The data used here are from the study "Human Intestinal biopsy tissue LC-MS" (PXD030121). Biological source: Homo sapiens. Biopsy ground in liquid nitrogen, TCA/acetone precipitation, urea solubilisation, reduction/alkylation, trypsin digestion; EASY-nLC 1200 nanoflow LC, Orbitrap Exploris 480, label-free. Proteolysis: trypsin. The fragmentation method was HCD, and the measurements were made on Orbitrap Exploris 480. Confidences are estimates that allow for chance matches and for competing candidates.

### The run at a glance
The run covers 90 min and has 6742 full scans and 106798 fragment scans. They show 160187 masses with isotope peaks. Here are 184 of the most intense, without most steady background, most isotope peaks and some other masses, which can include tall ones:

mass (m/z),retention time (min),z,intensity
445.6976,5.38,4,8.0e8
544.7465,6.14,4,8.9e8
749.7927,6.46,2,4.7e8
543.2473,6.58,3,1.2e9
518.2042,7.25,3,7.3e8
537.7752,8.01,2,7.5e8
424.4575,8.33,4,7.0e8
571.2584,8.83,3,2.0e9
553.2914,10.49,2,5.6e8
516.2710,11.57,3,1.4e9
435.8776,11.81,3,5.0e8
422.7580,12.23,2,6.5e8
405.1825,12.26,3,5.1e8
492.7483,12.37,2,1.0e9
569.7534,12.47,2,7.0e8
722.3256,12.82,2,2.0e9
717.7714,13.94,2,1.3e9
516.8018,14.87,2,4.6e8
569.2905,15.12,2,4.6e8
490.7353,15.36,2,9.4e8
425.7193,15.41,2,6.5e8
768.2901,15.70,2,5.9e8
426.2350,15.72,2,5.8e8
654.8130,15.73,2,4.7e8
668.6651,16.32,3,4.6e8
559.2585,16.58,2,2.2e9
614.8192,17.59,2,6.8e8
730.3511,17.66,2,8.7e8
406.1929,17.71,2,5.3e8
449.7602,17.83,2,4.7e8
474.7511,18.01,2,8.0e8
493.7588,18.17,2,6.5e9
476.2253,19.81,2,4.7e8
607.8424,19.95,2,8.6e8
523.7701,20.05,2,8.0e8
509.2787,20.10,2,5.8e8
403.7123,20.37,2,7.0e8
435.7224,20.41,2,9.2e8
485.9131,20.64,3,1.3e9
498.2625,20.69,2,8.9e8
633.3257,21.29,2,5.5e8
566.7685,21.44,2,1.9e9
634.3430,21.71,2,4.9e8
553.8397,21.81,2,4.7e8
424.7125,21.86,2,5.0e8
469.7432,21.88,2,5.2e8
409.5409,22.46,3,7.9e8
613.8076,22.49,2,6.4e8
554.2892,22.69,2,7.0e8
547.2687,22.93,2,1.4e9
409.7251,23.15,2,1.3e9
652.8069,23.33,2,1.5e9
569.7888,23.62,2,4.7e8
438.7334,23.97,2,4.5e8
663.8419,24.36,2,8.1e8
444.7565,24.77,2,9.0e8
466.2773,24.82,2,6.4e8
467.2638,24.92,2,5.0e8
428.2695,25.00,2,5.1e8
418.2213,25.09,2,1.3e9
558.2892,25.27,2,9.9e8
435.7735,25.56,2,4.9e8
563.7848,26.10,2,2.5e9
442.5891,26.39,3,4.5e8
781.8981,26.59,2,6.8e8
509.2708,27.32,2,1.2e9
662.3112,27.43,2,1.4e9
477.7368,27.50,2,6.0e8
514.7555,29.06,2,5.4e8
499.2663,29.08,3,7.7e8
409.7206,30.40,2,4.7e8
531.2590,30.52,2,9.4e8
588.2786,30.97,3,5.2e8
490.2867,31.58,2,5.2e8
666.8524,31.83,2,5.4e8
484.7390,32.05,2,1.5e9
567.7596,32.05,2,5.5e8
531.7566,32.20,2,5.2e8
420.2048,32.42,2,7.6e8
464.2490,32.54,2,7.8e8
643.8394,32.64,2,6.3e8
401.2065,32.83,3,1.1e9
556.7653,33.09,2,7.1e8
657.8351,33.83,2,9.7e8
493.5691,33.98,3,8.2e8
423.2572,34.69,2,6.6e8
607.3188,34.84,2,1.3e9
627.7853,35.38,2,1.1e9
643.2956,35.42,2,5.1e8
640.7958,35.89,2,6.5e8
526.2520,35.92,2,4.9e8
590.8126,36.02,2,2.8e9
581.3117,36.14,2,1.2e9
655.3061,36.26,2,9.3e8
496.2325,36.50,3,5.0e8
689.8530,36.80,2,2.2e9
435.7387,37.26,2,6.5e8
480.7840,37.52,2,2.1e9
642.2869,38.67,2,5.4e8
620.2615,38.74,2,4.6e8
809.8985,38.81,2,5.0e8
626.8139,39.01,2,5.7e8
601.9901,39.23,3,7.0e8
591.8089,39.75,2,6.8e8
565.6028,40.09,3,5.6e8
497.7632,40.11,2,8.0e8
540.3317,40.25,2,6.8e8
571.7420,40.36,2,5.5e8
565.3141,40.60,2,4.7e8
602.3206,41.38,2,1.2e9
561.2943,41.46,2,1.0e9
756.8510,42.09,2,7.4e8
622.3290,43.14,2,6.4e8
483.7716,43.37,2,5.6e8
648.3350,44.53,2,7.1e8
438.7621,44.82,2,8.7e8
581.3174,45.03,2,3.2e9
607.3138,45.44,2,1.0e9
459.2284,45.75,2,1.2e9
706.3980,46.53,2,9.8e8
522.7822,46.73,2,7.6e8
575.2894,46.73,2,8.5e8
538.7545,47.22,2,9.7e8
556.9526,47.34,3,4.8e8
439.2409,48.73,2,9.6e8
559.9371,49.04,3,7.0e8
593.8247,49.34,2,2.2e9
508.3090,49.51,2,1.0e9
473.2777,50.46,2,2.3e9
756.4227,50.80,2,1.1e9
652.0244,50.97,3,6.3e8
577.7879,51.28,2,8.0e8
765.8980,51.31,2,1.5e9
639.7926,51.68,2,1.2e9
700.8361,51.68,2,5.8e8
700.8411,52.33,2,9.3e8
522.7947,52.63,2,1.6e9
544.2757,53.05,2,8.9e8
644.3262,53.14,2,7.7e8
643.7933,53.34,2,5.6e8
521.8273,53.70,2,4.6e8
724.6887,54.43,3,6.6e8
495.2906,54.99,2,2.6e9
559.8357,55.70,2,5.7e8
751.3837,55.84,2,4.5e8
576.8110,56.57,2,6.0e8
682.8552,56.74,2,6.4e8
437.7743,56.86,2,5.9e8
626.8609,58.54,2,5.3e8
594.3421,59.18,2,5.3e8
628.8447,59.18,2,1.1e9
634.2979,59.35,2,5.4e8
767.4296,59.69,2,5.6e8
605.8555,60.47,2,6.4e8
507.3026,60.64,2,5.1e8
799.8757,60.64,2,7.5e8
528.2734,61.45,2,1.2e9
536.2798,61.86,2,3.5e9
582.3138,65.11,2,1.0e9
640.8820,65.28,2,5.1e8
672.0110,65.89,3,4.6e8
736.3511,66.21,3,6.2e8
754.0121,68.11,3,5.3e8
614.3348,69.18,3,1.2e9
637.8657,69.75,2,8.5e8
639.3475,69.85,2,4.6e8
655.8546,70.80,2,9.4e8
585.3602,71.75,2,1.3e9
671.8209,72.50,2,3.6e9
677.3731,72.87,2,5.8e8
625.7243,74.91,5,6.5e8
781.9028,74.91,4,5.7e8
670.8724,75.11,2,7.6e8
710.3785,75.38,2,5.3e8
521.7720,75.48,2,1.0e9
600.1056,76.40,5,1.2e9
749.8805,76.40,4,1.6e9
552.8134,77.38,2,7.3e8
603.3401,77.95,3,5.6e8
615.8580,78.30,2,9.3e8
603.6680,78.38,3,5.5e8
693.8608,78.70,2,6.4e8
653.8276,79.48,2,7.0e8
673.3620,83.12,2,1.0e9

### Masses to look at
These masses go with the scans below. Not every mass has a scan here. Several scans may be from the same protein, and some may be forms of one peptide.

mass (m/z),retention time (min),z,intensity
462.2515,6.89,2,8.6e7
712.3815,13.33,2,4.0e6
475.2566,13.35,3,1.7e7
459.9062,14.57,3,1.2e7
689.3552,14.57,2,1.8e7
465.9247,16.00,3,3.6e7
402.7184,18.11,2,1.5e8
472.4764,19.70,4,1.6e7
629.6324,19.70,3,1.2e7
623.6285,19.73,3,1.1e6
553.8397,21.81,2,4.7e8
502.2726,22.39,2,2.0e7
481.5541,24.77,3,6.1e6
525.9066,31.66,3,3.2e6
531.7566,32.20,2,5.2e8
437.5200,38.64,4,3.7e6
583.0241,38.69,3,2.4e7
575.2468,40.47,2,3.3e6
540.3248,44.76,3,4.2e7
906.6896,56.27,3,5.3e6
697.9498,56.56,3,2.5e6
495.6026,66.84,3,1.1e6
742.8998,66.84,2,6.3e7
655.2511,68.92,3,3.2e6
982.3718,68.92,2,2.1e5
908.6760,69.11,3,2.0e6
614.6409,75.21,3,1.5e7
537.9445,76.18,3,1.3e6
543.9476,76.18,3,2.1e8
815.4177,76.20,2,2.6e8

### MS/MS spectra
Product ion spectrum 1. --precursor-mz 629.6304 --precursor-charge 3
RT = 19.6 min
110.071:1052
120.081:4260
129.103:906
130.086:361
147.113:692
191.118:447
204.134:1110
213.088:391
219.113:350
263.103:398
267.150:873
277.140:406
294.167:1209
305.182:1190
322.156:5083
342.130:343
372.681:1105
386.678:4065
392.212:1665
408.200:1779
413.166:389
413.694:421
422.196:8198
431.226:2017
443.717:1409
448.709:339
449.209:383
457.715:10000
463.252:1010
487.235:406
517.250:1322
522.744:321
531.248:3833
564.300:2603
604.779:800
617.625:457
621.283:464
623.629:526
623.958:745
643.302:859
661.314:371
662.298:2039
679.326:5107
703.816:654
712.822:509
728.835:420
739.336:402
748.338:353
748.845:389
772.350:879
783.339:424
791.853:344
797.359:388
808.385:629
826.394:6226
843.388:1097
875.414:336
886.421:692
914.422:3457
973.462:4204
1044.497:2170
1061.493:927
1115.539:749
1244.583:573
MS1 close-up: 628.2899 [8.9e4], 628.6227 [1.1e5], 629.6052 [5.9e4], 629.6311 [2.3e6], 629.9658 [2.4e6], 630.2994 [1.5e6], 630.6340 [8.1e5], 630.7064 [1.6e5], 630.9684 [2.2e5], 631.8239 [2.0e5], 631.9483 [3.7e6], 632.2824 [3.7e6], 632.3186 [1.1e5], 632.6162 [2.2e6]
What each peak is:
imm H	110.071
imm F	120.081
y1-H2O	129.103
y1-NH3	130.086
y1	147.113
int AF-CO	191.118
y2	204.134
int PD	213.088
int AF	219.113
int FD	263.103
b2-NH3	277.140
b2	294.167
y3	305.182
b5++	322.156
int PDE	342.130
b6++	386.678
y4	392.212
int PDEA	413.166
b7++	422.196
b3	431.226
b8-H2O++	448.709
b8-H2O++ isotope	449.209
b8++	457.715
y5	463.252
y9++	487.235
b9++	531.248
y6	564.300
b10++	604.779
parent-H2O+++	623.629
parent-NH3+++	623.958
b5	643.302
y7-H2O	661.314
b11++	662.298
y7	679.326
b12-H2O++	703.816
b12++	712.822
y14++	728.835
b13-H2O++	739.336
b13++	748.338
b13++ isotope	748.845
b6	772.350
b14-NH3++	783.339
b14++	791.853
y15++	797.359
y8-H2O	808.385
y8	826.394
b7	843.388
y16++	875.414
b8	914.422
y9	973.462
y10	1044.497
b9	1061.493
y11	1115.539
y12	1244.583
Plausible peptides:
1. HRHPDEAAFFDTASTGK (confident, 99%)

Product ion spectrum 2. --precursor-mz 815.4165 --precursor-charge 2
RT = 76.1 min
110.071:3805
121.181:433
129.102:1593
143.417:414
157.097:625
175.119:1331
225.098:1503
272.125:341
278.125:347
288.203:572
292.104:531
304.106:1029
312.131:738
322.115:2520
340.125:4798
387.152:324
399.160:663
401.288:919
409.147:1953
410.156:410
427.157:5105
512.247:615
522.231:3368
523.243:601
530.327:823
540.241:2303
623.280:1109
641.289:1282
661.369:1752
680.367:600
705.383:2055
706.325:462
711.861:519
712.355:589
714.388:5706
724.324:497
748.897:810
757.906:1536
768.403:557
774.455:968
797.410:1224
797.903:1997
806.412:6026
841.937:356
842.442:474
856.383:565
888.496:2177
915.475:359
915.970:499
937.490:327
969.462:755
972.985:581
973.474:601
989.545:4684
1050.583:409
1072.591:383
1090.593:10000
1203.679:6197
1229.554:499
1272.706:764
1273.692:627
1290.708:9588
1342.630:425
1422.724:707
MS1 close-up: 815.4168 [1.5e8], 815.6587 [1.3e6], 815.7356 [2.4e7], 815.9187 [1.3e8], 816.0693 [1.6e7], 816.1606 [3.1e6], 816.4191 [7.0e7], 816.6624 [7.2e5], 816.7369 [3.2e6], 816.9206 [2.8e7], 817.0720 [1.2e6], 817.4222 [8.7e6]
What each peak is:
imm H	110.071
y1	175.119
int SH	225.098
y2	288.203
a3	312.131
b3-H2O	322.115
b3	340.125
a4	399.160
y3	401.288
b4-H2O	409.147
b4	427.157
a5	512.247
b5-H2O	522.231
y4	530.327
b5	540.241
b6-H2O	623.280
b6	641.289
y5	661.369
y12-H2O++	705.383
y12++	714.388
b7-H2O	724.324
y13-H2O++	748.897
y13++	757.906
y6	774.455
parent-H2O++	806.412
b8	856.383
y7	888.496
b9	969.462
y8	989.545
y9-H2O	1072.591
y9	1090.593
y10	1203.679
b11	1229.554
y11-H2O	1272.706
y11-NH3	1273.692
y11	1290.708
b12	1342.630
Plausible peptides:
1. DSHSLTTNIMEILR (confident, 99%)

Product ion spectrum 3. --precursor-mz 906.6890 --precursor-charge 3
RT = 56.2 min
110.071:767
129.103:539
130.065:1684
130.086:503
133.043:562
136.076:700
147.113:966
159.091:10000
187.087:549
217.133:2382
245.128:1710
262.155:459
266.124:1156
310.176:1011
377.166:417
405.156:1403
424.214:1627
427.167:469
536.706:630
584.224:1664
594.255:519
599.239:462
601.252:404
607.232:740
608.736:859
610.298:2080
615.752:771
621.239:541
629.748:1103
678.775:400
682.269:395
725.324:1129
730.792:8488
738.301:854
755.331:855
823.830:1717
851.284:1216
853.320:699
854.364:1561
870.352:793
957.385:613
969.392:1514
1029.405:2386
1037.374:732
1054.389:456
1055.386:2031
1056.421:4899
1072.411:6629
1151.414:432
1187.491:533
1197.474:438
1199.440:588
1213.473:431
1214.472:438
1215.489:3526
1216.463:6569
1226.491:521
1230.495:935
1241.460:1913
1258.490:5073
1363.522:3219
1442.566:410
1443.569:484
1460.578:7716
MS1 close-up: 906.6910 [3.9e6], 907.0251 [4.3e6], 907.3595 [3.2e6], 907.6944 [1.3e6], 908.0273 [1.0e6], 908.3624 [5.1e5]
What each peak is:
imm H	110.071
y1-H2O	129.103
y1-NH3	130.086
imm C(cam)	133.043
imm Y	136.076
y1	147.113
imm W	159.091
int PF-CO	217.133
int PF	245.128
b2	266.124
y2	310.176
int PFC[Carbamidomethyl]	405.156
y3	424.214
b7-NH3++	427.167
b9++	536.706
b5	584.224
y9++	608.736
y4	610.298
b10-NH3++	621.239
b10++	629.748
y10++	682.269
y5	725.324
y11++	730.792
b6-NH3	738.301
b6	755.331
y12++	823.830
b7-NH3	853.320
y6	854.364
b7	870.352
b8	957.385
y7	969.392
b9-H2O	1054.389
b9-NH3	1055.386
y8	1056.421
b9	1072.411
y9-NH3	1199.440
y9	1216.463
a10	1230.495
b10-NH3	1241.460
b10	1258.490
y10	1363.522
y11-H2O	1442.566
y11-H2O isotope	1443.569
y11	1460.578
Plausible peptides:
1. HQSAC[Carbamidomethyl]K[Carbamyl]DSDWPFC[Carbamidomethyl]SDEDWNYK (fairly confident, 90%)

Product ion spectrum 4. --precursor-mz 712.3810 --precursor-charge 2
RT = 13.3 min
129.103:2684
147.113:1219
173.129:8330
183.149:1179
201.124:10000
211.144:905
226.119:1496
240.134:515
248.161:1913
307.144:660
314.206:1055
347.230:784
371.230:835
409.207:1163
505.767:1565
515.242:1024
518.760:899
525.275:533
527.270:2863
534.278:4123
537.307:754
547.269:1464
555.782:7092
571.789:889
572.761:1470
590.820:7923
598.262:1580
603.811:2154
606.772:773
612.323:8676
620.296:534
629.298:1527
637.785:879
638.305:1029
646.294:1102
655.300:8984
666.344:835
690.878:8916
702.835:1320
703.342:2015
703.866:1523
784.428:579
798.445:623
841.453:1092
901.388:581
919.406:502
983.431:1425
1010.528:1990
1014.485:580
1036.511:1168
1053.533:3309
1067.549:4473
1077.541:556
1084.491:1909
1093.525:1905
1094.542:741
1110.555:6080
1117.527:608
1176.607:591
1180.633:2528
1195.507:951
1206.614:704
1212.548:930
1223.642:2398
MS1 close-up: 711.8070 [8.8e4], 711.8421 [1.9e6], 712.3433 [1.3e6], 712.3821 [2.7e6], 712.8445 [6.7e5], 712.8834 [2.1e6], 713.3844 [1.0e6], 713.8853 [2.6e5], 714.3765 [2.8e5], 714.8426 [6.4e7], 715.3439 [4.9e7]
What each peak is:
y1-H2O	129.103
y1	147.113
a2	173.129
b2	201.124
y2	248.161
b3	314.206
y3	347.230
b4	371.230
y9-NH3++	518.760
y9++	527.270
y10-NH3++	547.269
y10++	555.782
y11-NH3++	603.811
y11++	612.323
parent-NH3++	703.866
y6	784.428
y7	841.453
y9-NH3	1036.511
y9	1053.533
b10	1077.541
y10-NH3	1093.525
y10	1110.555
b11	1176.607
y11-NH3	1206.614
y11	1223.642
Plausible peptides:
1. TVIGPDGHK[Carbamyl]EVTK (fairly confident, 85%)
2. something else (doubtful, 15%)

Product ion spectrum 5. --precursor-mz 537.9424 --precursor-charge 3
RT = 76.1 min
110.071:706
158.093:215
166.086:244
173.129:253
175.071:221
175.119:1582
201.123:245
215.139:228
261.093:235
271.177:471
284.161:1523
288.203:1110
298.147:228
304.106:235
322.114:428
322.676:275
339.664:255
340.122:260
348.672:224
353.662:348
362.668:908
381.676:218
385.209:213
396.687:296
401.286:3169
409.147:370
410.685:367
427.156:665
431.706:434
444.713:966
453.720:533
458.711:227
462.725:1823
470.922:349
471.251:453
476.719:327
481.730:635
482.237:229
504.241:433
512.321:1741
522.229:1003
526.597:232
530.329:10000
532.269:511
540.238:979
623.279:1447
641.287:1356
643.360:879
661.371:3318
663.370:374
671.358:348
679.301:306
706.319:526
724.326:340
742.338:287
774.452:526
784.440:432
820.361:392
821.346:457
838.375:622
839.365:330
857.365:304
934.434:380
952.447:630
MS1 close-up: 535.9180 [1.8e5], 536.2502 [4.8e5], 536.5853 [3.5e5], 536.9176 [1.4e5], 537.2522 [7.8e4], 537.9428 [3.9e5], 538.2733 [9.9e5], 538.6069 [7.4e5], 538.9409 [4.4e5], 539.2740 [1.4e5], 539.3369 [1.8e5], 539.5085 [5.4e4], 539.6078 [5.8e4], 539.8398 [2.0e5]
What each peak is: no assignments
Plausible peptides: none found

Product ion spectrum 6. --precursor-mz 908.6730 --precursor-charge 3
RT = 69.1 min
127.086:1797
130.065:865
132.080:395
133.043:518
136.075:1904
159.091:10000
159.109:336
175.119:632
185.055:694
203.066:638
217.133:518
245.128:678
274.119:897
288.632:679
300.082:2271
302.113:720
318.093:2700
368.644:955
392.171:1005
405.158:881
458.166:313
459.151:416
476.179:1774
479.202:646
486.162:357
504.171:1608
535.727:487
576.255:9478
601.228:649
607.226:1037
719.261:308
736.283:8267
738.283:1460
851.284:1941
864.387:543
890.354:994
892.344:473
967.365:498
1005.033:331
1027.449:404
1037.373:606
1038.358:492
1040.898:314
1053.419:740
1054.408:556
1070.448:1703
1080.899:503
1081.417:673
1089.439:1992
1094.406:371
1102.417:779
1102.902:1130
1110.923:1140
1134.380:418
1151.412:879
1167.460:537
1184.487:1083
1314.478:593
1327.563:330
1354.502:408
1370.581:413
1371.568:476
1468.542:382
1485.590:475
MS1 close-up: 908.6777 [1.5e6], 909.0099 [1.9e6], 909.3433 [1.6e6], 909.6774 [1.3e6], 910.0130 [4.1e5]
What each peak is:
imm C(cam)	133.043
imm Y	136.075
imm W	159.091
y1	175.119
b2-H2O	185.055
b2	203.066
int PF-CO	217.133
int PF	245.128
int DW-CO	274.119
y5++	288.632
b3-H2O	300.082
int DW	302.113
b3	318.093
y6++	368.644
y3	392.171
int PFC[Carbamidomethyl]	405.158
a4	476.179
y4	479.202
b4-H2O	486.162
b4	504.171
y8++	535.727
y5	576.255
b5	601.228
y6-NH3	719.261
y6	736.283
y7-NH3	890.354
y8-NH3	1053.419
y8	1070.448
y17-NH3++	1102.417
y17++	1110.923
y9-NH3	1167.460
y9	1184.487
y10	1370.581
y11	1485.590
Plausible peptides:
1. DSDWPFC[Carbamidomethyl]SDEDWNYK[Carbamyl]C[Carbamidomethyl]PSGC[Carbamidomethyl]R (fairly confident, 90%)

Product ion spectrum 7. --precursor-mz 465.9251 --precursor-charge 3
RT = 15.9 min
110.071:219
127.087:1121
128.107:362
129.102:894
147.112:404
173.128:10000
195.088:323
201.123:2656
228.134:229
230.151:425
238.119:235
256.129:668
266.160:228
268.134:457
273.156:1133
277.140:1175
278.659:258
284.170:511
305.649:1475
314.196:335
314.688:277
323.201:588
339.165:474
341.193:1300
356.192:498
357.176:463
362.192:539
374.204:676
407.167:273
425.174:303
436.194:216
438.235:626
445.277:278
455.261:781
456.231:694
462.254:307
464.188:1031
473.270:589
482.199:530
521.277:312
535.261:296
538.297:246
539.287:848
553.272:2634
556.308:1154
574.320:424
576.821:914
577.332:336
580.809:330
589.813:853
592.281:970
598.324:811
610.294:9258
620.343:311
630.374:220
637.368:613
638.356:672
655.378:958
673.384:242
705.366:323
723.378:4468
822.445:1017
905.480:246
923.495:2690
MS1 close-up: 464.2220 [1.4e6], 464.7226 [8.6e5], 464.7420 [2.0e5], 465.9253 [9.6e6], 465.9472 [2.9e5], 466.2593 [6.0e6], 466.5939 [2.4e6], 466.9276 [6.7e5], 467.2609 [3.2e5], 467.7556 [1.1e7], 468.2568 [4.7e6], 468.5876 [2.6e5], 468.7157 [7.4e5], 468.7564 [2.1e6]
What each peak is:
imm H	110.071
y1-H2O	129.102
y1	147.112
a2	173.128
int GH	195.088
b2	201.123
b4-H2O++	228.134
y2-H2O	266.160
y5-H2O++	268.134
int TK[Carbamyl]	273.156
y5++	277.140
b5-H2O++	278.659
y2	284.170
y6++	305.649
y3	341.193
int TK[Carbamyl]T-H2O	356.192
y7++	362.192
int TK[Carbamyl]T	374.204
int PDGH	407.167
a4	445.277
b4-H2O	455.261
y9++	462.254
b4	473.270
y5-H2O	535.261
y10-NH3++	539.287
y5	553.272
b5-H2O	556.308
b5	574.320
y11-NH3++	589.813
y6-H2O	592.281
y11++	598.324
y6	610.294
b6-H2O	655.378
b6	673.384
y7-H2O	705.366
y7	723.378
y8	822.445
y9-H2O	905.480
y9	923.495
Plausible peptides:
1. TVTK[Carbamyl]TVIGPDGHK (fairly confident, 85%)
2. something else (doubtful, 15%)

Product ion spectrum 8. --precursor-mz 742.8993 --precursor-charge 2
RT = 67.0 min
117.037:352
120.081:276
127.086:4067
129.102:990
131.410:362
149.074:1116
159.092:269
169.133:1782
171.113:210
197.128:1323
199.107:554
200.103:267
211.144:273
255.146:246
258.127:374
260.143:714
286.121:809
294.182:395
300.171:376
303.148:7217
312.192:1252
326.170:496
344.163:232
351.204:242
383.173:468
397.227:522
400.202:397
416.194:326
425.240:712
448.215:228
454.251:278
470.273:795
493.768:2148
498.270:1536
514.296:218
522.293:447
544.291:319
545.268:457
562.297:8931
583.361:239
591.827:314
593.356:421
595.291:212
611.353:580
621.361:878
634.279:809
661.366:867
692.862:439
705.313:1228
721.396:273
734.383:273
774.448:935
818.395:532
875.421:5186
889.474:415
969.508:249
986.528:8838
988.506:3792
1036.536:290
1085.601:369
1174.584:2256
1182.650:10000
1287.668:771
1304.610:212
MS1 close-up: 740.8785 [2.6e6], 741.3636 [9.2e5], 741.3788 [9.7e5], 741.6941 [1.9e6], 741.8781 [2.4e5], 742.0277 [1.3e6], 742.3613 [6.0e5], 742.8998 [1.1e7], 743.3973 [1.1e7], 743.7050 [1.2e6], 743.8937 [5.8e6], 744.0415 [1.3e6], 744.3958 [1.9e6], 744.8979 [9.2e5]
What each peak is:
imm F	120.081
y1-H2O	129.102
int PV-CO	169.133
int PV	197.128
b2-NH3	286.121
y2	294.182
b2	303.148
int PDL	326.170
b3-NH3	383.173
b3	400.202
int PGNF	416.194
int VPDL	425.240
y4-NH3	448.215
y9++	493.768
int PVPDL	522.293
y5-NH3	545.268
y5	562.297
y11++	591.827
int PVPDLV	621.361
y6	661.366
parent-NH3++	734.383
y7	774.448
y8	889.474
y9-NH3	969.508
y9	986.528
y10	1085.601
b11-NH3	1174.584
y11	1182.650
Plausible peptides:
1. MK[Carbamyl]PVPDLVPGNFK (fairly confident, 90%)

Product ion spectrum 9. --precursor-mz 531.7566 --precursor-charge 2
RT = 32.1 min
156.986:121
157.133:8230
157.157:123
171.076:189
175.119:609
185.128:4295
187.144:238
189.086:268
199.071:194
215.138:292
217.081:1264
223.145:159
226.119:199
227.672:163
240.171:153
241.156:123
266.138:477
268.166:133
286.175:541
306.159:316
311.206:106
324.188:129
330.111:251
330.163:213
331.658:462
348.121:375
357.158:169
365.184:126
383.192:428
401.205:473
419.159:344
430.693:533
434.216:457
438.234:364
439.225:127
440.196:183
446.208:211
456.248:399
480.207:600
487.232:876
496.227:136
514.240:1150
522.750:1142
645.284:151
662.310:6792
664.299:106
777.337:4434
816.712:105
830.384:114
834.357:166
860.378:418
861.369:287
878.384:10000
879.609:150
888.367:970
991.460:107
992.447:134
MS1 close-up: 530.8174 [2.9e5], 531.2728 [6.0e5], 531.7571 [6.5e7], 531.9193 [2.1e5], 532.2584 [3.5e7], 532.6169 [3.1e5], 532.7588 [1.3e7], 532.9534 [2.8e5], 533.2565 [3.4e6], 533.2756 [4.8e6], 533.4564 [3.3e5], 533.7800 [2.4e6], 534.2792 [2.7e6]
What each peak is:
a2	157.133
y1	175.119
b2	185.128
int LT-CO	187.144
int TD-CO	189.086
int TD-H2O	199.071
int LT	215.138
int TD	217.081
int PQ	226.119
y4++	266.138
b3-H2O	268.166
b3	286.175
y2	306.159
int TDM-H2O	330.111
int LTD	330.163
y5++	331.658
int TDM	348.121
int MPQ	357.158
b4-H2O	383.192
b4	401.205
y7-H2O++	430.693
y3	434.216
y8-H2O++	487.232
parent-H2O++	522.750
y5-NH3	645.284
y5	662.310
y6	777.337
y7-H2O	860.378
y7	878.384
y8	991.460
Plausible peptides:
1. ALTDMPQMR (confident, 99%)

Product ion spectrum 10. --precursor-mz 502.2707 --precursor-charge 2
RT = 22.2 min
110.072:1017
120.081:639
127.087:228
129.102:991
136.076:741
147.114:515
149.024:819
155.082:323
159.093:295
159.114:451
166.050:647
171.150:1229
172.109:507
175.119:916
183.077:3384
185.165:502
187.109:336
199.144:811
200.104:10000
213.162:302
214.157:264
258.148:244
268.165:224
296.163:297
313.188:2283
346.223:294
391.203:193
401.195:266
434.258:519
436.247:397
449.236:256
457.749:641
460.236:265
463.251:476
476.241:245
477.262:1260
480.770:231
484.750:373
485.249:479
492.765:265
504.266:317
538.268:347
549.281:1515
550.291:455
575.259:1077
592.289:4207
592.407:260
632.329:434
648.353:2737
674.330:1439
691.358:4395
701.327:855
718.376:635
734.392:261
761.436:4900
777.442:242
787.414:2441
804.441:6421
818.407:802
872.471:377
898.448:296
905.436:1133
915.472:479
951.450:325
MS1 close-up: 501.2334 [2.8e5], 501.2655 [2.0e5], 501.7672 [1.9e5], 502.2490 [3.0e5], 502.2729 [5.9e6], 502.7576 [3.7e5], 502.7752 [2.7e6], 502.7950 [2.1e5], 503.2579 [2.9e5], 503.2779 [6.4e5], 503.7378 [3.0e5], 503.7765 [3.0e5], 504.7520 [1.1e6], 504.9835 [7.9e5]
What each peak is:
a2	172.109
y1	175.119
b2-NH3	183.077
int LV-CO	185.165
b2	200.104
int LV	213.162
b3-NH3	296.163
b3	313.188
y2	346.223
y7-H2O++	457.749
y3-NH3	460.236
y3	477.262
y4-NH3	575.259
y4	592.289
y5-NH3	674.330
y5	691.358
y6-NH3	787.414
y6	804.441
y7-NH3	915.472
Plausible peptides:
1. AQLVDMK[Carbamyl]R (fairly confident, 90%)

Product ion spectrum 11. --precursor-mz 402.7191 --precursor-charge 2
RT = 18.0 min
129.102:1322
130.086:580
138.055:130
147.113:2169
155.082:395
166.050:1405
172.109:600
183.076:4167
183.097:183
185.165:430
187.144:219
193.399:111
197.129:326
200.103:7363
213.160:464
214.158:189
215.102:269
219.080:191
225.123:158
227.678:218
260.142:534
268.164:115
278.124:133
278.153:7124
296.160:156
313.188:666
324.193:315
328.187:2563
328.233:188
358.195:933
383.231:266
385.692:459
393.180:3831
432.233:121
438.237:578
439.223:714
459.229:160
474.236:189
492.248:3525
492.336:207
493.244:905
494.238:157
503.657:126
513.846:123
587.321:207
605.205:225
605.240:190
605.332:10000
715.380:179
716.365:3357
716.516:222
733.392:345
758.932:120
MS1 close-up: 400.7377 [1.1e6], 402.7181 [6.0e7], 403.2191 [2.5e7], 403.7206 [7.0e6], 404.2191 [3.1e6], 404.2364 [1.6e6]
Compared with scan 10, the neutral mass is about 199.10 Da lighter. Shared peaks include scan 10's b2 and b3. Moved by the same mass: scan 10's y3 to 278.153 (y2 here), y4 to 393.180 (y3 here), y5 to 492.248 (y4 here), y6 to 605.332 (y5 here).
What each peak is:
y1-H2O	129.102
y1-NH3	130.086
y1	147.113
a2	172.109
b2-NH3	183.076
int LV-CO	185.165
b2	200.103
int LV	213.160
int VD	215.102
y2-H2O	260.142
y2	278.153
b3-NH3	296.160
b3	313.188
int LVD	328.187
y6-H2O++	358.195
y3	393.180
int LVDM	459.229
y4-H2O	474.236
y4	492.248
y5-H2O	587.321
y5	605.332
y6-H2O	715.380
y6-NH3	716.365
y6	733.392
Plausible peptides:
1. AQLVDMK (confident, 99%)

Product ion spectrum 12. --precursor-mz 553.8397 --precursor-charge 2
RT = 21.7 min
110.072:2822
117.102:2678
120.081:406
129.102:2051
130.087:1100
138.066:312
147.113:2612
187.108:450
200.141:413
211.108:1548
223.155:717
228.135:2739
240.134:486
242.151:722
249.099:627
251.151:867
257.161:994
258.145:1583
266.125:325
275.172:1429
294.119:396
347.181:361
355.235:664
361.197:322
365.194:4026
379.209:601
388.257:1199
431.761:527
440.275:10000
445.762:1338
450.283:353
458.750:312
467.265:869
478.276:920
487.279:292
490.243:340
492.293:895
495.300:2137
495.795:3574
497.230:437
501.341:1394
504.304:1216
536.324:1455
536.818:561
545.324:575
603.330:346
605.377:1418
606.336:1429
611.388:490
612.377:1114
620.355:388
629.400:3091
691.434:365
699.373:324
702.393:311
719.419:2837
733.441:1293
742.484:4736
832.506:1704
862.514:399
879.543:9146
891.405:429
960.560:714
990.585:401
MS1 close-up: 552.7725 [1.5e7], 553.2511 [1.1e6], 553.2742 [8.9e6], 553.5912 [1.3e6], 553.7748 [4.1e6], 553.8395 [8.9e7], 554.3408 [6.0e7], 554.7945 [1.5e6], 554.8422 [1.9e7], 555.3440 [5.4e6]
What each peak is:
imm H	110.072
y1-H2O	129.102
y1-NH3	130.087
y1	147.113
a2	200.141
b2-NH3	211.108
int HI-CO	223.155
b2	228.135
int IQ	242.151
int HI	251.151
y2-H2O	257.161
y2-NH3	258.145
int QH	266.125
y2	275.172
b3-H2O	347.181
int IQL	355.235
b3	365.194
int QHI	379.209
y3	388.257
y7-NH3++	431.761
y7++	440.275
a4	450.283
b4	478.276
int HIQL	492.293
y8-NH3++	495.795
y4	501.341
y8++	504.304
parent-NH3++	545.324
b5	606.336
y5-NH3	612.377
y5	629.400
b6-NH3	702.393
b6	719.419
y6	742.484
b7	832.506
y7-NH3	862.514
y7	879.543
b8	960.560
Plausible peptides:
1. VQHIQLLQK (confident, 99%)

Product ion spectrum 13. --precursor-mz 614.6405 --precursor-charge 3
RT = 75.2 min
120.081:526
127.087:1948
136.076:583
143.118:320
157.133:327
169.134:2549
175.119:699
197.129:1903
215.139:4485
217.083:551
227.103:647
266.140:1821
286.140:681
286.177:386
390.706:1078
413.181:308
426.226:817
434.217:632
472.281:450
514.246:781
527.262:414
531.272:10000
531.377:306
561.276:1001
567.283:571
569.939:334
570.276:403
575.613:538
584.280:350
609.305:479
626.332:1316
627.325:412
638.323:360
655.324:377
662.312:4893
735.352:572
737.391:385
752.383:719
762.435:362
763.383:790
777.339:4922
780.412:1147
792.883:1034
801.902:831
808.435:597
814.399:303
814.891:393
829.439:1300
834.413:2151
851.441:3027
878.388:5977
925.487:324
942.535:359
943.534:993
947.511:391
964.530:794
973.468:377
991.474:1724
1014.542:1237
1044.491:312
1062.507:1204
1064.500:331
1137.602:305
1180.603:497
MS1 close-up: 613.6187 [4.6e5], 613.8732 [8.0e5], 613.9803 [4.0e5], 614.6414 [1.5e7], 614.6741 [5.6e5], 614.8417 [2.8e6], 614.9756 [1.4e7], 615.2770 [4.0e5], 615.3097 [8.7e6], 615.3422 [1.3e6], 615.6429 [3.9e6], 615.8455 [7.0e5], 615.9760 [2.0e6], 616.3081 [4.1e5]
Against scan 9, this peptide measures about 779.40 Da heavier. Recurring here: that scan's y1, y3, y4++, y5, y6, y7 and y8. Shifted by that mass: that scan's b2 to 964.530 (b8 here), b4 to 1180.603 (b10 here).
What each peak is:
a2	169.134
y1	175.119
b2	197.129
int LT	215.139
int TD	217.083
int PE	227.103
y4++	266.140
int ALT	286.177
b6++	390.706
int PEW	413.181
b7++	426.226
y3	434.217
y4-NH3	514.246
y4	531.272
int PEWK[Carbamyl]	584.280
b5	609.305
int PEWK[Carbamyl]A	655.324
y5	662.312
b6-NH3	763.383
y6	777.339
b6	780.412
y13-H2O++	814.399
y13-NH3++	814.891
b7	851.441
y7	878.388
b8-NH3	947.511
b8	964.530
y8-H2O	973.468
y8	991.474
y9-H2O	1044.491
y9	1062.507
b10	1180.603
Plausible peptides:
1. VPPEWK[Carbamyl]ALTDMPQMR (fairly confident, 90%)

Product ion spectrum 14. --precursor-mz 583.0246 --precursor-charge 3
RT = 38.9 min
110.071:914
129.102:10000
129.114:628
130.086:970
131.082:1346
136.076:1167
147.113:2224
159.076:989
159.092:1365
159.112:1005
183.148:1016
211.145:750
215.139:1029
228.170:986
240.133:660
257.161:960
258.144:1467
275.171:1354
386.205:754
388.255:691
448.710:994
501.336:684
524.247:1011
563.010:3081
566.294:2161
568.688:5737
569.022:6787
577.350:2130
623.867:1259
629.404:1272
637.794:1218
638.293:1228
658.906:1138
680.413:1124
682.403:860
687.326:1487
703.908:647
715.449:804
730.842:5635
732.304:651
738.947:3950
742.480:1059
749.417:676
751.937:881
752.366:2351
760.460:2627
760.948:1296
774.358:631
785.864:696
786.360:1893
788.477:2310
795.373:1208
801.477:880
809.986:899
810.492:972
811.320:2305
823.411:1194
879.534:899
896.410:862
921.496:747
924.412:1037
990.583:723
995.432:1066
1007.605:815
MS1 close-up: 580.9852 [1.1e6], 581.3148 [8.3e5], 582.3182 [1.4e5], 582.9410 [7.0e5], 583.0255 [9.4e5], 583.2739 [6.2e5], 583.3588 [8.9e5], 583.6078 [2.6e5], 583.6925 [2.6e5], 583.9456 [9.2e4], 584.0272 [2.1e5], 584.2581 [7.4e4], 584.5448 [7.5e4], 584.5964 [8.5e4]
Against scan 12, this peptide measures about 640.39 Da heavier. Recurring here: that scan's y1, y2, y3, y4, y5, y6 and y7.
What each peak is:
imm H	110.071
y1-H2O	129.102
y1-NH3	130.086
y1	147.113
b2-NH3	211.145
b2	228.170
y2-H2O	257.161
y2-NH3	258.144
y2	275.171
y3	388.255
y4	501.336
parent-NH3+++	577.350
b10++	623.867
y5	629.404
b11++	680.413
y11++	703.908
y6	742.480
y12-NH3++	751.937
y13-NH3++	801.477
y13++	809.986
y13++ isotope	810.492
y7	879.534
y8-NH3	990.583
y8	1007.605
Plausible peptides:
1. KVIEK[Carbamyl]VQHIQLLQK (fairly confident, 85%)
2. something else (doubtful, 15%)

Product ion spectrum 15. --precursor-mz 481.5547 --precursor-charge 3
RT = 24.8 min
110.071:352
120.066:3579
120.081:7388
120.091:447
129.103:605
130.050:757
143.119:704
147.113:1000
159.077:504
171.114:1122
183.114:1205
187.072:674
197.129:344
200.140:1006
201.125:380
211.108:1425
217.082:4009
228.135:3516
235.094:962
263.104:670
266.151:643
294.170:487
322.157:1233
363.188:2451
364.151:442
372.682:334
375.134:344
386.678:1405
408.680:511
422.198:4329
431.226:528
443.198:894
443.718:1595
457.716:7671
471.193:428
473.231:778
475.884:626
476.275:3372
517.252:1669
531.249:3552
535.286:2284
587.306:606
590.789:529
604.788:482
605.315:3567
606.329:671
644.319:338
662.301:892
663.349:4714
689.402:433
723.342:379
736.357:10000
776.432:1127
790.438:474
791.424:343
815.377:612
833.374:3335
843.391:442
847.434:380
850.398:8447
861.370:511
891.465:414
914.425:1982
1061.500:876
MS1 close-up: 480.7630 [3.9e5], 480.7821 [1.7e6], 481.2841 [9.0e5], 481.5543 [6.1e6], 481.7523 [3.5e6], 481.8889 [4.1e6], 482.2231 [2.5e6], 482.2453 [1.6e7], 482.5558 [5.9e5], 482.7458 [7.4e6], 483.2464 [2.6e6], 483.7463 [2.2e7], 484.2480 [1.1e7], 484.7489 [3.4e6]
Against scan 1, this peptide measures about 444.23 Da lighter. Shared peaks include scan 1's b7, b7++, b8, b8++, b9, b9++, b10++ and b11++. Moved by the same mass: that scan's y7 to 235.094 (y2 here).
What each peak is:
imm H	110.071
y1	120.066
imm F	120.081
y2-H2O	217.082
y2	235.094
b2	294.170
b5++	322.157
y3-H2O	364.151
b6++	386.678
b7++	422.198
b3	431.226
b8++	457.716
parent-NH3+++	475.884
b9++	531.249
b10++	604.788
b11++	662.301
b7	843.391
b8	914.425
b9	1061.500
Plausible peptides:
1. HRHPDEAAFFDT (confident, 99%)

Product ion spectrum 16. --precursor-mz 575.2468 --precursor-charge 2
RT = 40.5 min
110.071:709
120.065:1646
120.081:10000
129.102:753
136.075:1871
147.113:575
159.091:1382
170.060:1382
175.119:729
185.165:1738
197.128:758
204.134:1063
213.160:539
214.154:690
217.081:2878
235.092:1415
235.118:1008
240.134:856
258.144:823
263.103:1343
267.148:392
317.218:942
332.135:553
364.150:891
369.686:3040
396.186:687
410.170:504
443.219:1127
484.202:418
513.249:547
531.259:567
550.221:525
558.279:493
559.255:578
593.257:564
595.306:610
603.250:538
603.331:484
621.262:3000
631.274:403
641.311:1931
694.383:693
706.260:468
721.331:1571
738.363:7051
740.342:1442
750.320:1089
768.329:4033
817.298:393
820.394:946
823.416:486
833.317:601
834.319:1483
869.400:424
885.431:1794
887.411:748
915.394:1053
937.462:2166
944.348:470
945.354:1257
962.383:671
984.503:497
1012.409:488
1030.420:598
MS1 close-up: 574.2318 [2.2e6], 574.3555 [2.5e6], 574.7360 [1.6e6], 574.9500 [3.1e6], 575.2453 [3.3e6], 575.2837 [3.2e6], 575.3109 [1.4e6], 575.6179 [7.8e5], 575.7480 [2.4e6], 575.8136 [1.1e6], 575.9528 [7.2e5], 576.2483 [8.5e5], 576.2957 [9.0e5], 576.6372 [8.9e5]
Against scan 15, this peptide measures about 293.16 Da lighter. The peaks in common include scan 15's y1 and y2. Moved by the same mass: that scan's b7 to 550.221 (b5 here), b8 to 621.262 (b6 here), b9 to 768.329 (b7 here).
What each peak is:
imm H	110.071
y1	120.065
imm F	120.081
y2-H2O	217.081
y2	235.092
b2	235.118
b3-H2O	332.135
y3-H2O	364.150
int FFD	410.170
int PDEAA	484.202
b5	550.221
b6-H2O	603.250
b6	621.262
int PDEAAF	631.274
b7-H2O	750.320
b7	768.329
b8	915.394
y9	1012.409
b9	1030.420
Plausible peptides:
1. HPDEAAFFDT (confident, 99%)

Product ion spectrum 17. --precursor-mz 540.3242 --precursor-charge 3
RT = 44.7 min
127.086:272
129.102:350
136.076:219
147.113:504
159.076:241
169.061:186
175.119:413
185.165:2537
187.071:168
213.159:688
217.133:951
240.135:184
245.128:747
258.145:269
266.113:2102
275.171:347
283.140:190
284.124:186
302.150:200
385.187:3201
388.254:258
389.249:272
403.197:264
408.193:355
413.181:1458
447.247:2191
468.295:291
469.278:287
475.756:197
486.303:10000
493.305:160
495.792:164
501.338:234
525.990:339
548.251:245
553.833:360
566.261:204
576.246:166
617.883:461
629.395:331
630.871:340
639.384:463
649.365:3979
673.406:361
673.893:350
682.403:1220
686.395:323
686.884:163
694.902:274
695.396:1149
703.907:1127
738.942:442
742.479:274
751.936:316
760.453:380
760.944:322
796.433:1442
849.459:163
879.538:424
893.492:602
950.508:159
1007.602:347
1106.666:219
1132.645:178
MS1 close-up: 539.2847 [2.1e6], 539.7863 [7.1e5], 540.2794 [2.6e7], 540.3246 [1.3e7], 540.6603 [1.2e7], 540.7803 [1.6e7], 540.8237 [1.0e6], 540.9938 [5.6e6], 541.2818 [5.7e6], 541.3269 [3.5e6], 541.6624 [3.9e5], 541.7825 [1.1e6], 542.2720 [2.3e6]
Compared with scan 14, the neutral mass is about 128.10 Da lighter. The peaks in common include that scan's y2, y3, y4, y5, y6, y7, y8 and y11++.
What each peak is:
y1-H2O	129.102
y1	147.113
a2	185.165
b2	213.159
y2-NH3	258.145
y2	275.171
y3	388.254
b8++	495.792
y4	501.338
y9++	553.833
y5	629.395
y10-NH3++	630.871
y10++	639.384
y11-H2O++	694.902
y11-NH3++	695.396
y11++	703.907
y6	742.479
y12-NH3++	751.936
y12++	760.453
y7	879.538
y8	1007.602
y9	1106.666
Plausible peptides:
1. VIEK[Carbamyl]VQHIQLLQK (fairly confident, 85%)
2. something else (doubtful, 15%)

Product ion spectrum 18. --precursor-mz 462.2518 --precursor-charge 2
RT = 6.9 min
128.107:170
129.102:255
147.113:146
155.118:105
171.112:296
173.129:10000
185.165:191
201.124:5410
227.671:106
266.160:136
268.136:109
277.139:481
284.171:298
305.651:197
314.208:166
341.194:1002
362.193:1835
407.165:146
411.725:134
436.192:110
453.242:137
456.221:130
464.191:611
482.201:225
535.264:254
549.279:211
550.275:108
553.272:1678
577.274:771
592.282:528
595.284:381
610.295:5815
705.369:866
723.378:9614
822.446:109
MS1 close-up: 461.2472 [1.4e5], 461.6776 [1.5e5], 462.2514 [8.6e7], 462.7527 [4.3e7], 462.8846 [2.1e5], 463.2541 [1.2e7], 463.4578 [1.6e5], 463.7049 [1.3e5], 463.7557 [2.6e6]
Relative to scan 7, this peptide measures about 472.26 Da lighter. Shared peaks include that scan's y3, y5, y5++, y6, y6++, y7, y7++ and y8.
What each peak is:
y1-H2O	129.102
y1	147.113
int IG	171.112
a2	173.129
b2	201.124
y2-H2O	266.160
y5-H2O++	268.136
y5++	277.139
y2	284.171
y6++	305.651
b3	314.208
y3	341.194
y7++	362.193
int PDGH	407.165
y8++	411.725
parent-H2O++	453.242
y4	456.221
y5-H2O	535.264
y5	553.272
y6-H2O	592.282
y6	610.295
y7-H2O	705.369
y7	723.378
y8	822.446
Plausible peptides:
1. TVIGPDGHK (confident, 99%)

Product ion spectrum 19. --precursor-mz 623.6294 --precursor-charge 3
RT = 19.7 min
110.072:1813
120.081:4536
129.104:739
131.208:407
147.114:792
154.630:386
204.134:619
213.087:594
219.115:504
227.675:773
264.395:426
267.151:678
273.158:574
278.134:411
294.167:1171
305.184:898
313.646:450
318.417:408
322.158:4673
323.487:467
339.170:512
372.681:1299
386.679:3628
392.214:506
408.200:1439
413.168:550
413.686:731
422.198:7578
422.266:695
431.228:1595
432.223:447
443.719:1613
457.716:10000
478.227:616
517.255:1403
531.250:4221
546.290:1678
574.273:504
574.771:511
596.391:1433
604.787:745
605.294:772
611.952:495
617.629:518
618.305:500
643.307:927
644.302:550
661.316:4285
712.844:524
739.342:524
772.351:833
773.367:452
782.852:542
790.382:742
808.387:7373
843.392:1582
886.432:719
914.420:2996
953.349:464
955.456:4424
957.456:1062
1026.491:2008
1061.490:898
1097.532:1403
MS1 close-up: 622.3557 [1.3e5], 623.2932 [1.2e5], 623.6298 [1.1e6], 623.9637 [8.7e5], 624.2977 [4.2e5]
Against scan 1, this peptide measures about 18.00 Da lighter. Recurring here: scan 1's b8++, b9, b9++, b10++, y1, y2, y3 and y4. Shifted by that mass, divided by the ion's charge: that scan's b13++ to 739.342, b14++ to 782.852, y6 to 546.290, y7 to 661.316, y8 to 808.387.
What each peak is:
imm H	110.072
imm F	120.081
y1-H2O	129.104
y1	147.114
y2	204.134
int PD	213.087
int AF	219.115
b2	294.167
y3	305.184
b5-NH3++	313.646
b5++	322.158
b6++	386.679
y4	392.214
int PDEA	413.168
b7-NH3++	413.686
b7++	422.198
b3	431.228
b8++	457.716
y9++	478.227
b9++	531.250
y6	546.290
b10++	604.787
b10++ isotope	605.294
parent-H2O+++	617.629
b5	643.307
y7	661.316
b13++	739.342
b6	772.351
b14++	782.852
y8-H2O	790.382
y8	808.387
b7	843.392
a8	886.432
b8	914.420
y9	955.456
y10	1026.491
b9	1061.490
y11	1097.532
Plausible peptides:
1. HRHPDEAAFFDT[Dehydrated]ASTGK (leaning, 80%)
2. something else (doubtful, 20%)

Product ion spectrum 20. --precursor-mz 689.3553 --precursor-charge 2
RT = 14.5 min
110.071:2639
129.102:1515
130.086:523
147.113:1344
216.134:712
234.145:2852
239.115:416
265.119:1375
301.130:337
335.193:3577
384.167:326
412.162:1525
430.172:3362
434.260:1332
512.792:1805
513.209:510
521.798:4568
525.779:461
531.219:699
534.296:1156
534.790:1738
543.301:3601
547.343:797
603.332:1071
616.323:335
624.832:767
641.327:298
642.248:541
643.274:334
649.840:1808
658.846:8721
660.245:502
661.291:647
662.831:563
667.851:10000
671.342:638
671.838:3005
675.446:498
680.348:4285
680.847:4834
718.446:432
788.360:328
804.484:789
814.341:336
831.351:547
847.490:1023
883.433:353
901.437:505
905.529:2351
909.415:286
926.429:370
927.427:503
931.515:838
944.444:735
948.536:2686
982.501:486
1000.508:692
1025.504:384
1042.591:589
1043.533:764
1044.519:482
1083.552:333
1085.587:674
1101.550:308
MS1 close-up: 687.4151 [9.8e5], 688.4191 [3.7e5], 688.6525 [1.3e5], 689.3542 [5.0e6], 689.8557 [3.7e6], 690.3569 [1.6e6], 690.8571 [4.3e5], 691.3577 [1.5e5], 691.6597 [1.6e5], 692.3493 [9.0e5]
What each peak is:
imm H	110.071
y1-H2O	129.102
y1-NH3	130.086
y1	147.113
y2-H2O	216.134
y2	234.145
int HT	239.115
a2	265.119
int YH	301.130
y3	335.193
b3-H2O	412.162
b3	430.172
y4	434.260
b4-H2O	513.209
b4	531.219
y9-H2O++	534.296
y9-NH3++	534.790
y9++	543.301
y5	547.343
y10-NH3++	616.323
y10++	624.832
b5-H2O	642.248
parent-H2O++	680.348
parent-NH3++	680.847
y6	718.446
b6-NH3	814.341
y7	847.490
b7-H2O	926.429
b7-NH3	927.427
y8-NH3	931.515
b7	944.444
y8	948.536
b8-H2O	1025.504
y9	1085.587
Plausible peptides:
1. EYHTEK[Carbamyl]LVTSK (fairly confident, 90%)

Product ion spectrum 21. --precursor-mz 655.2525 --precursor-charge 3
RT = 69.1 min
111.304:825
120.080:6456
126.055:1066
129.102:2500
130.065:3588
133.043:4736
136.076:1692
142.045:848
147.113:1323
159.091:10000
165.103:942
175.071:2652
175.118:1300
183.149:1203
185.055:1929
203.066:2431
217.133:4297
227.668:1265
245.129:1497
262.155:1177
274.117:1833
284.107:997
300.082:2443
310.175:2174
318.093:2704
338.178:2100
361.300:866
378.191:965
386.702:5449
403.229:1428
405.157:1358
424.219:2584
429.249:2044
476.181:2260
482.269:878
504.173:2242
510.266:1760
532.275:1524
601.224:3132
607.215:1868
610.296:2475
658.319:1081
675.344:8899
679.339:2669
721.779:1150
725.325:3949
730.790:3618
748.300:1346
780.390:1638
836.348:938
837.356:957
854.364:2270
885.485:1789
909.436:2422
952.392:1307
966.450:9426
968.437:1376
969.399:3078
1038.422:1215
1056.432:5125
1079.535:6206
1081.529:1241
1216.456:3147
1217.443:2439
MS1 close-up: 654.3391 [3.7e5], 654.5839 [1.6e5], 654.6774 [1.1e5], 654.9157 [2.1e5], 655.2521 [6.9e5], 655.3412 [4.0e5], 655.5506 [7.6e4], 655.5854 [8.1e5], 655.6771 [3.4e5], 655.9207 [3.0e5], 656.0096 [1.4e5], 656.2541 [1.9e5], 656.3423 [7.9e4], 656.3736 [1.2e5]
Against scan 3, this peptide measures about 754.31 Da lighter. The peaks in common include that scan's y3, y4, y5, y6, y7, y8, y9 and y11++. Shifted by that mass: scan 3's b9 to 318.093 (b3 here), b10 to 504.173 (b4 here).
What each peak is:
imm F	120.080
y1-H2O	129.102
imm C(cam)	133.043
imm Y	136.076
y1	147.113
imm W	159.091
a2	175.071
b2-H2O	185.055
b2	203.066
int PF-CO	217.133
int PF	245.129
b3-H2O	300.082
y2	310.175
b3	318.093
int PFC[Carbamidomethyl]	405.157
y3	424.219
a4	476.181
b4	504.173
b5	601.224
int PFC[Carbamidomethyl]SD	607.215
y4	610.296
y11-H2O++	721.779
y5	725.325
y11++	730.790
b6	748.300
y6-H2O	836.348
y6-H2O isotope	837.356
y6	854.364
y7	969.399
y8-H2O	1038.422
y8	1056.432
y9	1216.456
Plausible peptides:
1. DSDWPFC[Carbamidomethyl]SDEDWNYK (confident, 99%)

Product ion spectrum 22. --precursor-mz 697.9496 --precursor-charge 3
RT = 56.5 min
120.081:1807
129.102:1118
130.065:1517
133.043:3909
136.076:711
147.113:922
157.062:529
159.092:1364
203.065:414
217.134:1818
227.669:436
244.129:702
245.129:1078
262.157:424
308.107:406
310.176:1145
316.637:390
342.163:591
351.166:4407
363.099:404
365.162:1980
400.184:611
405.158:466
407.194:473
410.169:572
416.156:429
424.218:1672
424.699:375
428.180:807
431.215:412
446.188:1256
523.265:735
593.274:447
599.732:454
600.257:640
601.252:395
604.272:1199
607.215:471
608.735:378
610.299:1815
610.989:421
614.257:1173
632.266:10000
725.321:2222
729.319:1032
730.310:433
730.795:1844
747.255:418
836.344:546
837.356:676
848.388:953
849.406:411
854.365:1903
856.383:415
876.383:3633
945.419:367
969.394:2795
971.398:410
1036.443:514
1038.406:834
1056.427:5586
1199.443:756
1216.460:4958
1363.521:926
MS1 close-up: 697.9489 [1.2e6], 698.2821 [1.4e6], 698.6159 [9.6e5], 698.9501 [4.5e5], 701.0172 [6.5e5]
Against scan 21, this peptide measures about 128.09 Da heavier. Shared peaks include scan 21's y3, y4, y5, y6, y7, y8, y9 and y11++. Moved by the same mass: scan 21's b3 to 446.188 (b4 here), b4 to 632.266 (b5 here), b5 to 729.319 (b6 here), b6 to 876.383 (b7 here).
What each peak is:
imm F	120.081
y1-H2O	129.102
imm C(cam)	133.043
imm Y	136.076
y1	147.113
imm W	159.092
int DS	203.065
int PF-CO	217.134
b2	244.129
int PF	245.129
int FC[Carbamidomethyl]	308.107
y2	310.176
b5++	316.637
int C[Carbamidomethyl]SD	363.099
b6++	365.162
int PFC[Carbamidomethyl]	405.158
y3-NH3	407.194
int DWN	416.156
y3	424.218
b4-H2O	428.180
b4	446.188
y4-NH3	593.274
y9-H2O++	599.732
a5	604.272
int PFC[Carbamidomethyl]SD	607.215
y9++	608.735
y4	610.299
b5-H2O	614.257
b5	632.266
y5	725.321
b6	729.319
y11++	730.795
a7	848.388
y6	854.365
b7	876.383
y7	969.394
y8-H2O	1038.406
y8	1056.427
y9-NH3	1199.443
y9	1216.460
y10	1363.521
Plausible peptides:
1. KDSDWPFC[Carbamidomethyl]SDEDWNYK (confident, 99%)

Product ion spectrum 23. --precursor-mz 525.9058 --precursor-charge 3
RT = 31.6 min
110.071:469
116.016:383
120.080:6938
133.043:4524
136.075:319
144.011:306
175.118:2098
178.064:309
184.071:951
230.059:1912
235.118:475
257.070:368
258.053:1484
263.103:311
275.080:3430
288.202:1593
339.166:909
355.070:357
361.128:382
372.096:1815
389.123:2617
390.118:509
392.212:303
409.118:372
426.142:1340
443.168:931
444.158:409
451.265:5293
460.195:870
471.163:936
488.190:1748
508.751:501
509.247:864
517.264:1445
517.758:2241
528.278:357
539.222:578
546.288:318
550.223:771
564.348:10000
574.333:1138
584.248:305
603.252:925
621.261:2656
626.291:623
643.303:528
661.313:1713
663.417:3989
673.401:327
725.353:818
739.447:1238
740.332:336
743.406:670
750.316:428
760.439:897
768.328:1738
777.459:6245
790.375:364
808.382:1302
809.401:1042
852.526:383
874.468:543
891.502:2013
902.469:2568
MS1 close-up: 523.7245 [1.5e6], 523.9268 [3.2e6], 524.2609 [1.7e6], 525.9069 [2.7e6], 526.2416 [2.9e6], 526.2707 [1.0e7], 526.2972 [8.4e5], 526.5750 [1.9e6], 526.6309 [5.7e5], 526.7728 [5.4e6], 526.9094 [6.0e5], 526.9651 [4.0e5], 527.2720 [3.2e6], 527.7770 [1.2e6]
Relative to scan 16, this peptide measures about 426.22 Da heavier. Shared peaks include that scan's b2, b5, b6 and b7. Shifted by that mass: scan 16's y1 to 546.288 (y6 here), y2 to 661.313 (y7 here).
What each peak is:
imm H	110.071
imm F	120.080
b2	235.118
y4	392.212
y6-H2O	528.278
y6	546.288
b5	550.223
b6-H2O	603.252
b6	621.261
y7-H2O	643.303
y7	661.313
a7	740.332
b7-H2O	750.316
b7	768.328
y8-H2O	790.375
y8	808.382
Plausible peptides:
1. HPDEAAFFDT[Dehydrated]ASTGK (leaning, 70%)
2. HPDEAAFFD[Dehydrated]TASTGK (doubtful, 5%)
3. HPDEAAFFDTAST[Dehydrated]GK (doubtful, 5%)
4. something else (doubtful, 20%)
The peaks do not settle the modification site.

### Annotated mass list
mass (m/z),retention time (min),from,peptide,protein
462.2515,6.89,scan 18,TVIGPDGHK,FGA
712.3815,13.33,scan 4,TVIGPDGHK[Carbamyl]EVTK,FGA
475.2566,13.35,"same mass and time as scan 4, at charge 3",TVIGPDGHK[Carbamyl]EVTK,FGA
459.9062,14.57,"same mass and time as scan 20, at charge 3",EYHTEK[Carbamyl]LVTSK,FGA
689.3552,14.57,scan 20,EYHTEK[Carbamyl]LVTSK,FGA
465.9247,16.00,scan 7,TVTK[Carbamyl]TVIGPDGHK,FGA
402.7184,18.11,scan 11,AQLVDMK,FGA
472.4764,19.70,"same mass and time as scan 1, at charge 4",HRHPDEAAFFDTASTGK,FGA
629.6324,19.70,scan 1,HRHPDEAAFFDTASTGK,FGA
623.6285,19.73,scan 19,HRHPDEAAFFDT[Dehydrated]ASTGK (uncertain),"FGA, if the peptide is right"
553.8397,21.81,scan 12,VQHIQLLQK,FGA
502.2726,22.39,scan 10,AQLVDMK[Carbamyl]R,FGA
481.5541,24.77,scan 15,HRHPDEAAFFDT,FGA
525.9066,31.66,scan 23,HPDEAAFFDT[Dehydrated]ASTGK (site uncertain),FGA
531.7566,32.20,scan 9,ALTDMPQMR,FGA
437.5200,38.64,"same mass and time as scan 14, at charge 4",KVIEK[Carbamyl]VQHIQLLQK,FGA
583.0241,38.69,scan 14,KVIEK[Carbamyl]VQHIQLLQK,FGA
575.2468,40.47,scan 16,HPDEAAFFDT,FGA
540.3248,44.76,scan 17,VIEK[Carbamyl]VQHIQLLQK,FGA
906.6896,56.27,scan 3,HQSAC[Carbamidomethyl]K[Carbamyl]DSDWPFC[Carbamidomethyl]SDEDWNYK,FGA
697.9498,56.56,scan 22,KDSDWPFC[Carbamidomethyl]SDEDWNYK,FGA
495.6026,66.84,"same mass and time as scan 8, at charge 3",MK[Carbamyl]PVPDLVPGNFK,FGA
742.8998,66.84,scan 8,MK[Carbamyl]PVPDLVPGNFK,FGA
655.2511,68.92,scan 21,DSDWPFC[Carbamidomethyl]SDEDWNYK,FGA
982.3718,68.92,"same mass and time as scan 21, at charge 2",DSDWPFC[Carbamidomethyl]SDEDWNYK,FGA
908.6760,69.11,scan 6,DSDWPFC[Carbamidomethyl]SDEDWNYK[Carbamyl]C[Carbamidomethyl]PSGC[Carbamidomethyl]R,FGA
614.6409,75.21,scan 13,VPPEWK[Carbamyl]ALTDMPQMR,FGA
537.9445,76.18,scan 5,unknown,-
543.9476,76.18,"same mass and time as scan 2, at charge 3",DSHSLTTNIMEILR,FGA
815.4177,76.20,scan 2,DSHSLTTNIMEILR,FGA

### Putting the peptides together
- Scans 1, 2, 3, 4, 6, 7, 8, 9, 10, 11, 12, 13, 14, 15, 16, 17, 18, 20, 21, 22 and 23: 21 peptides of Fibrinogen alpha chain (FGA, P02671). These scans cover residues 43-69, 101-114, 144-157, 161-168, 226-238, 244-258, 427-437, 464-480 and 511-527 of its 866 residues. Scan 19 may belong here too.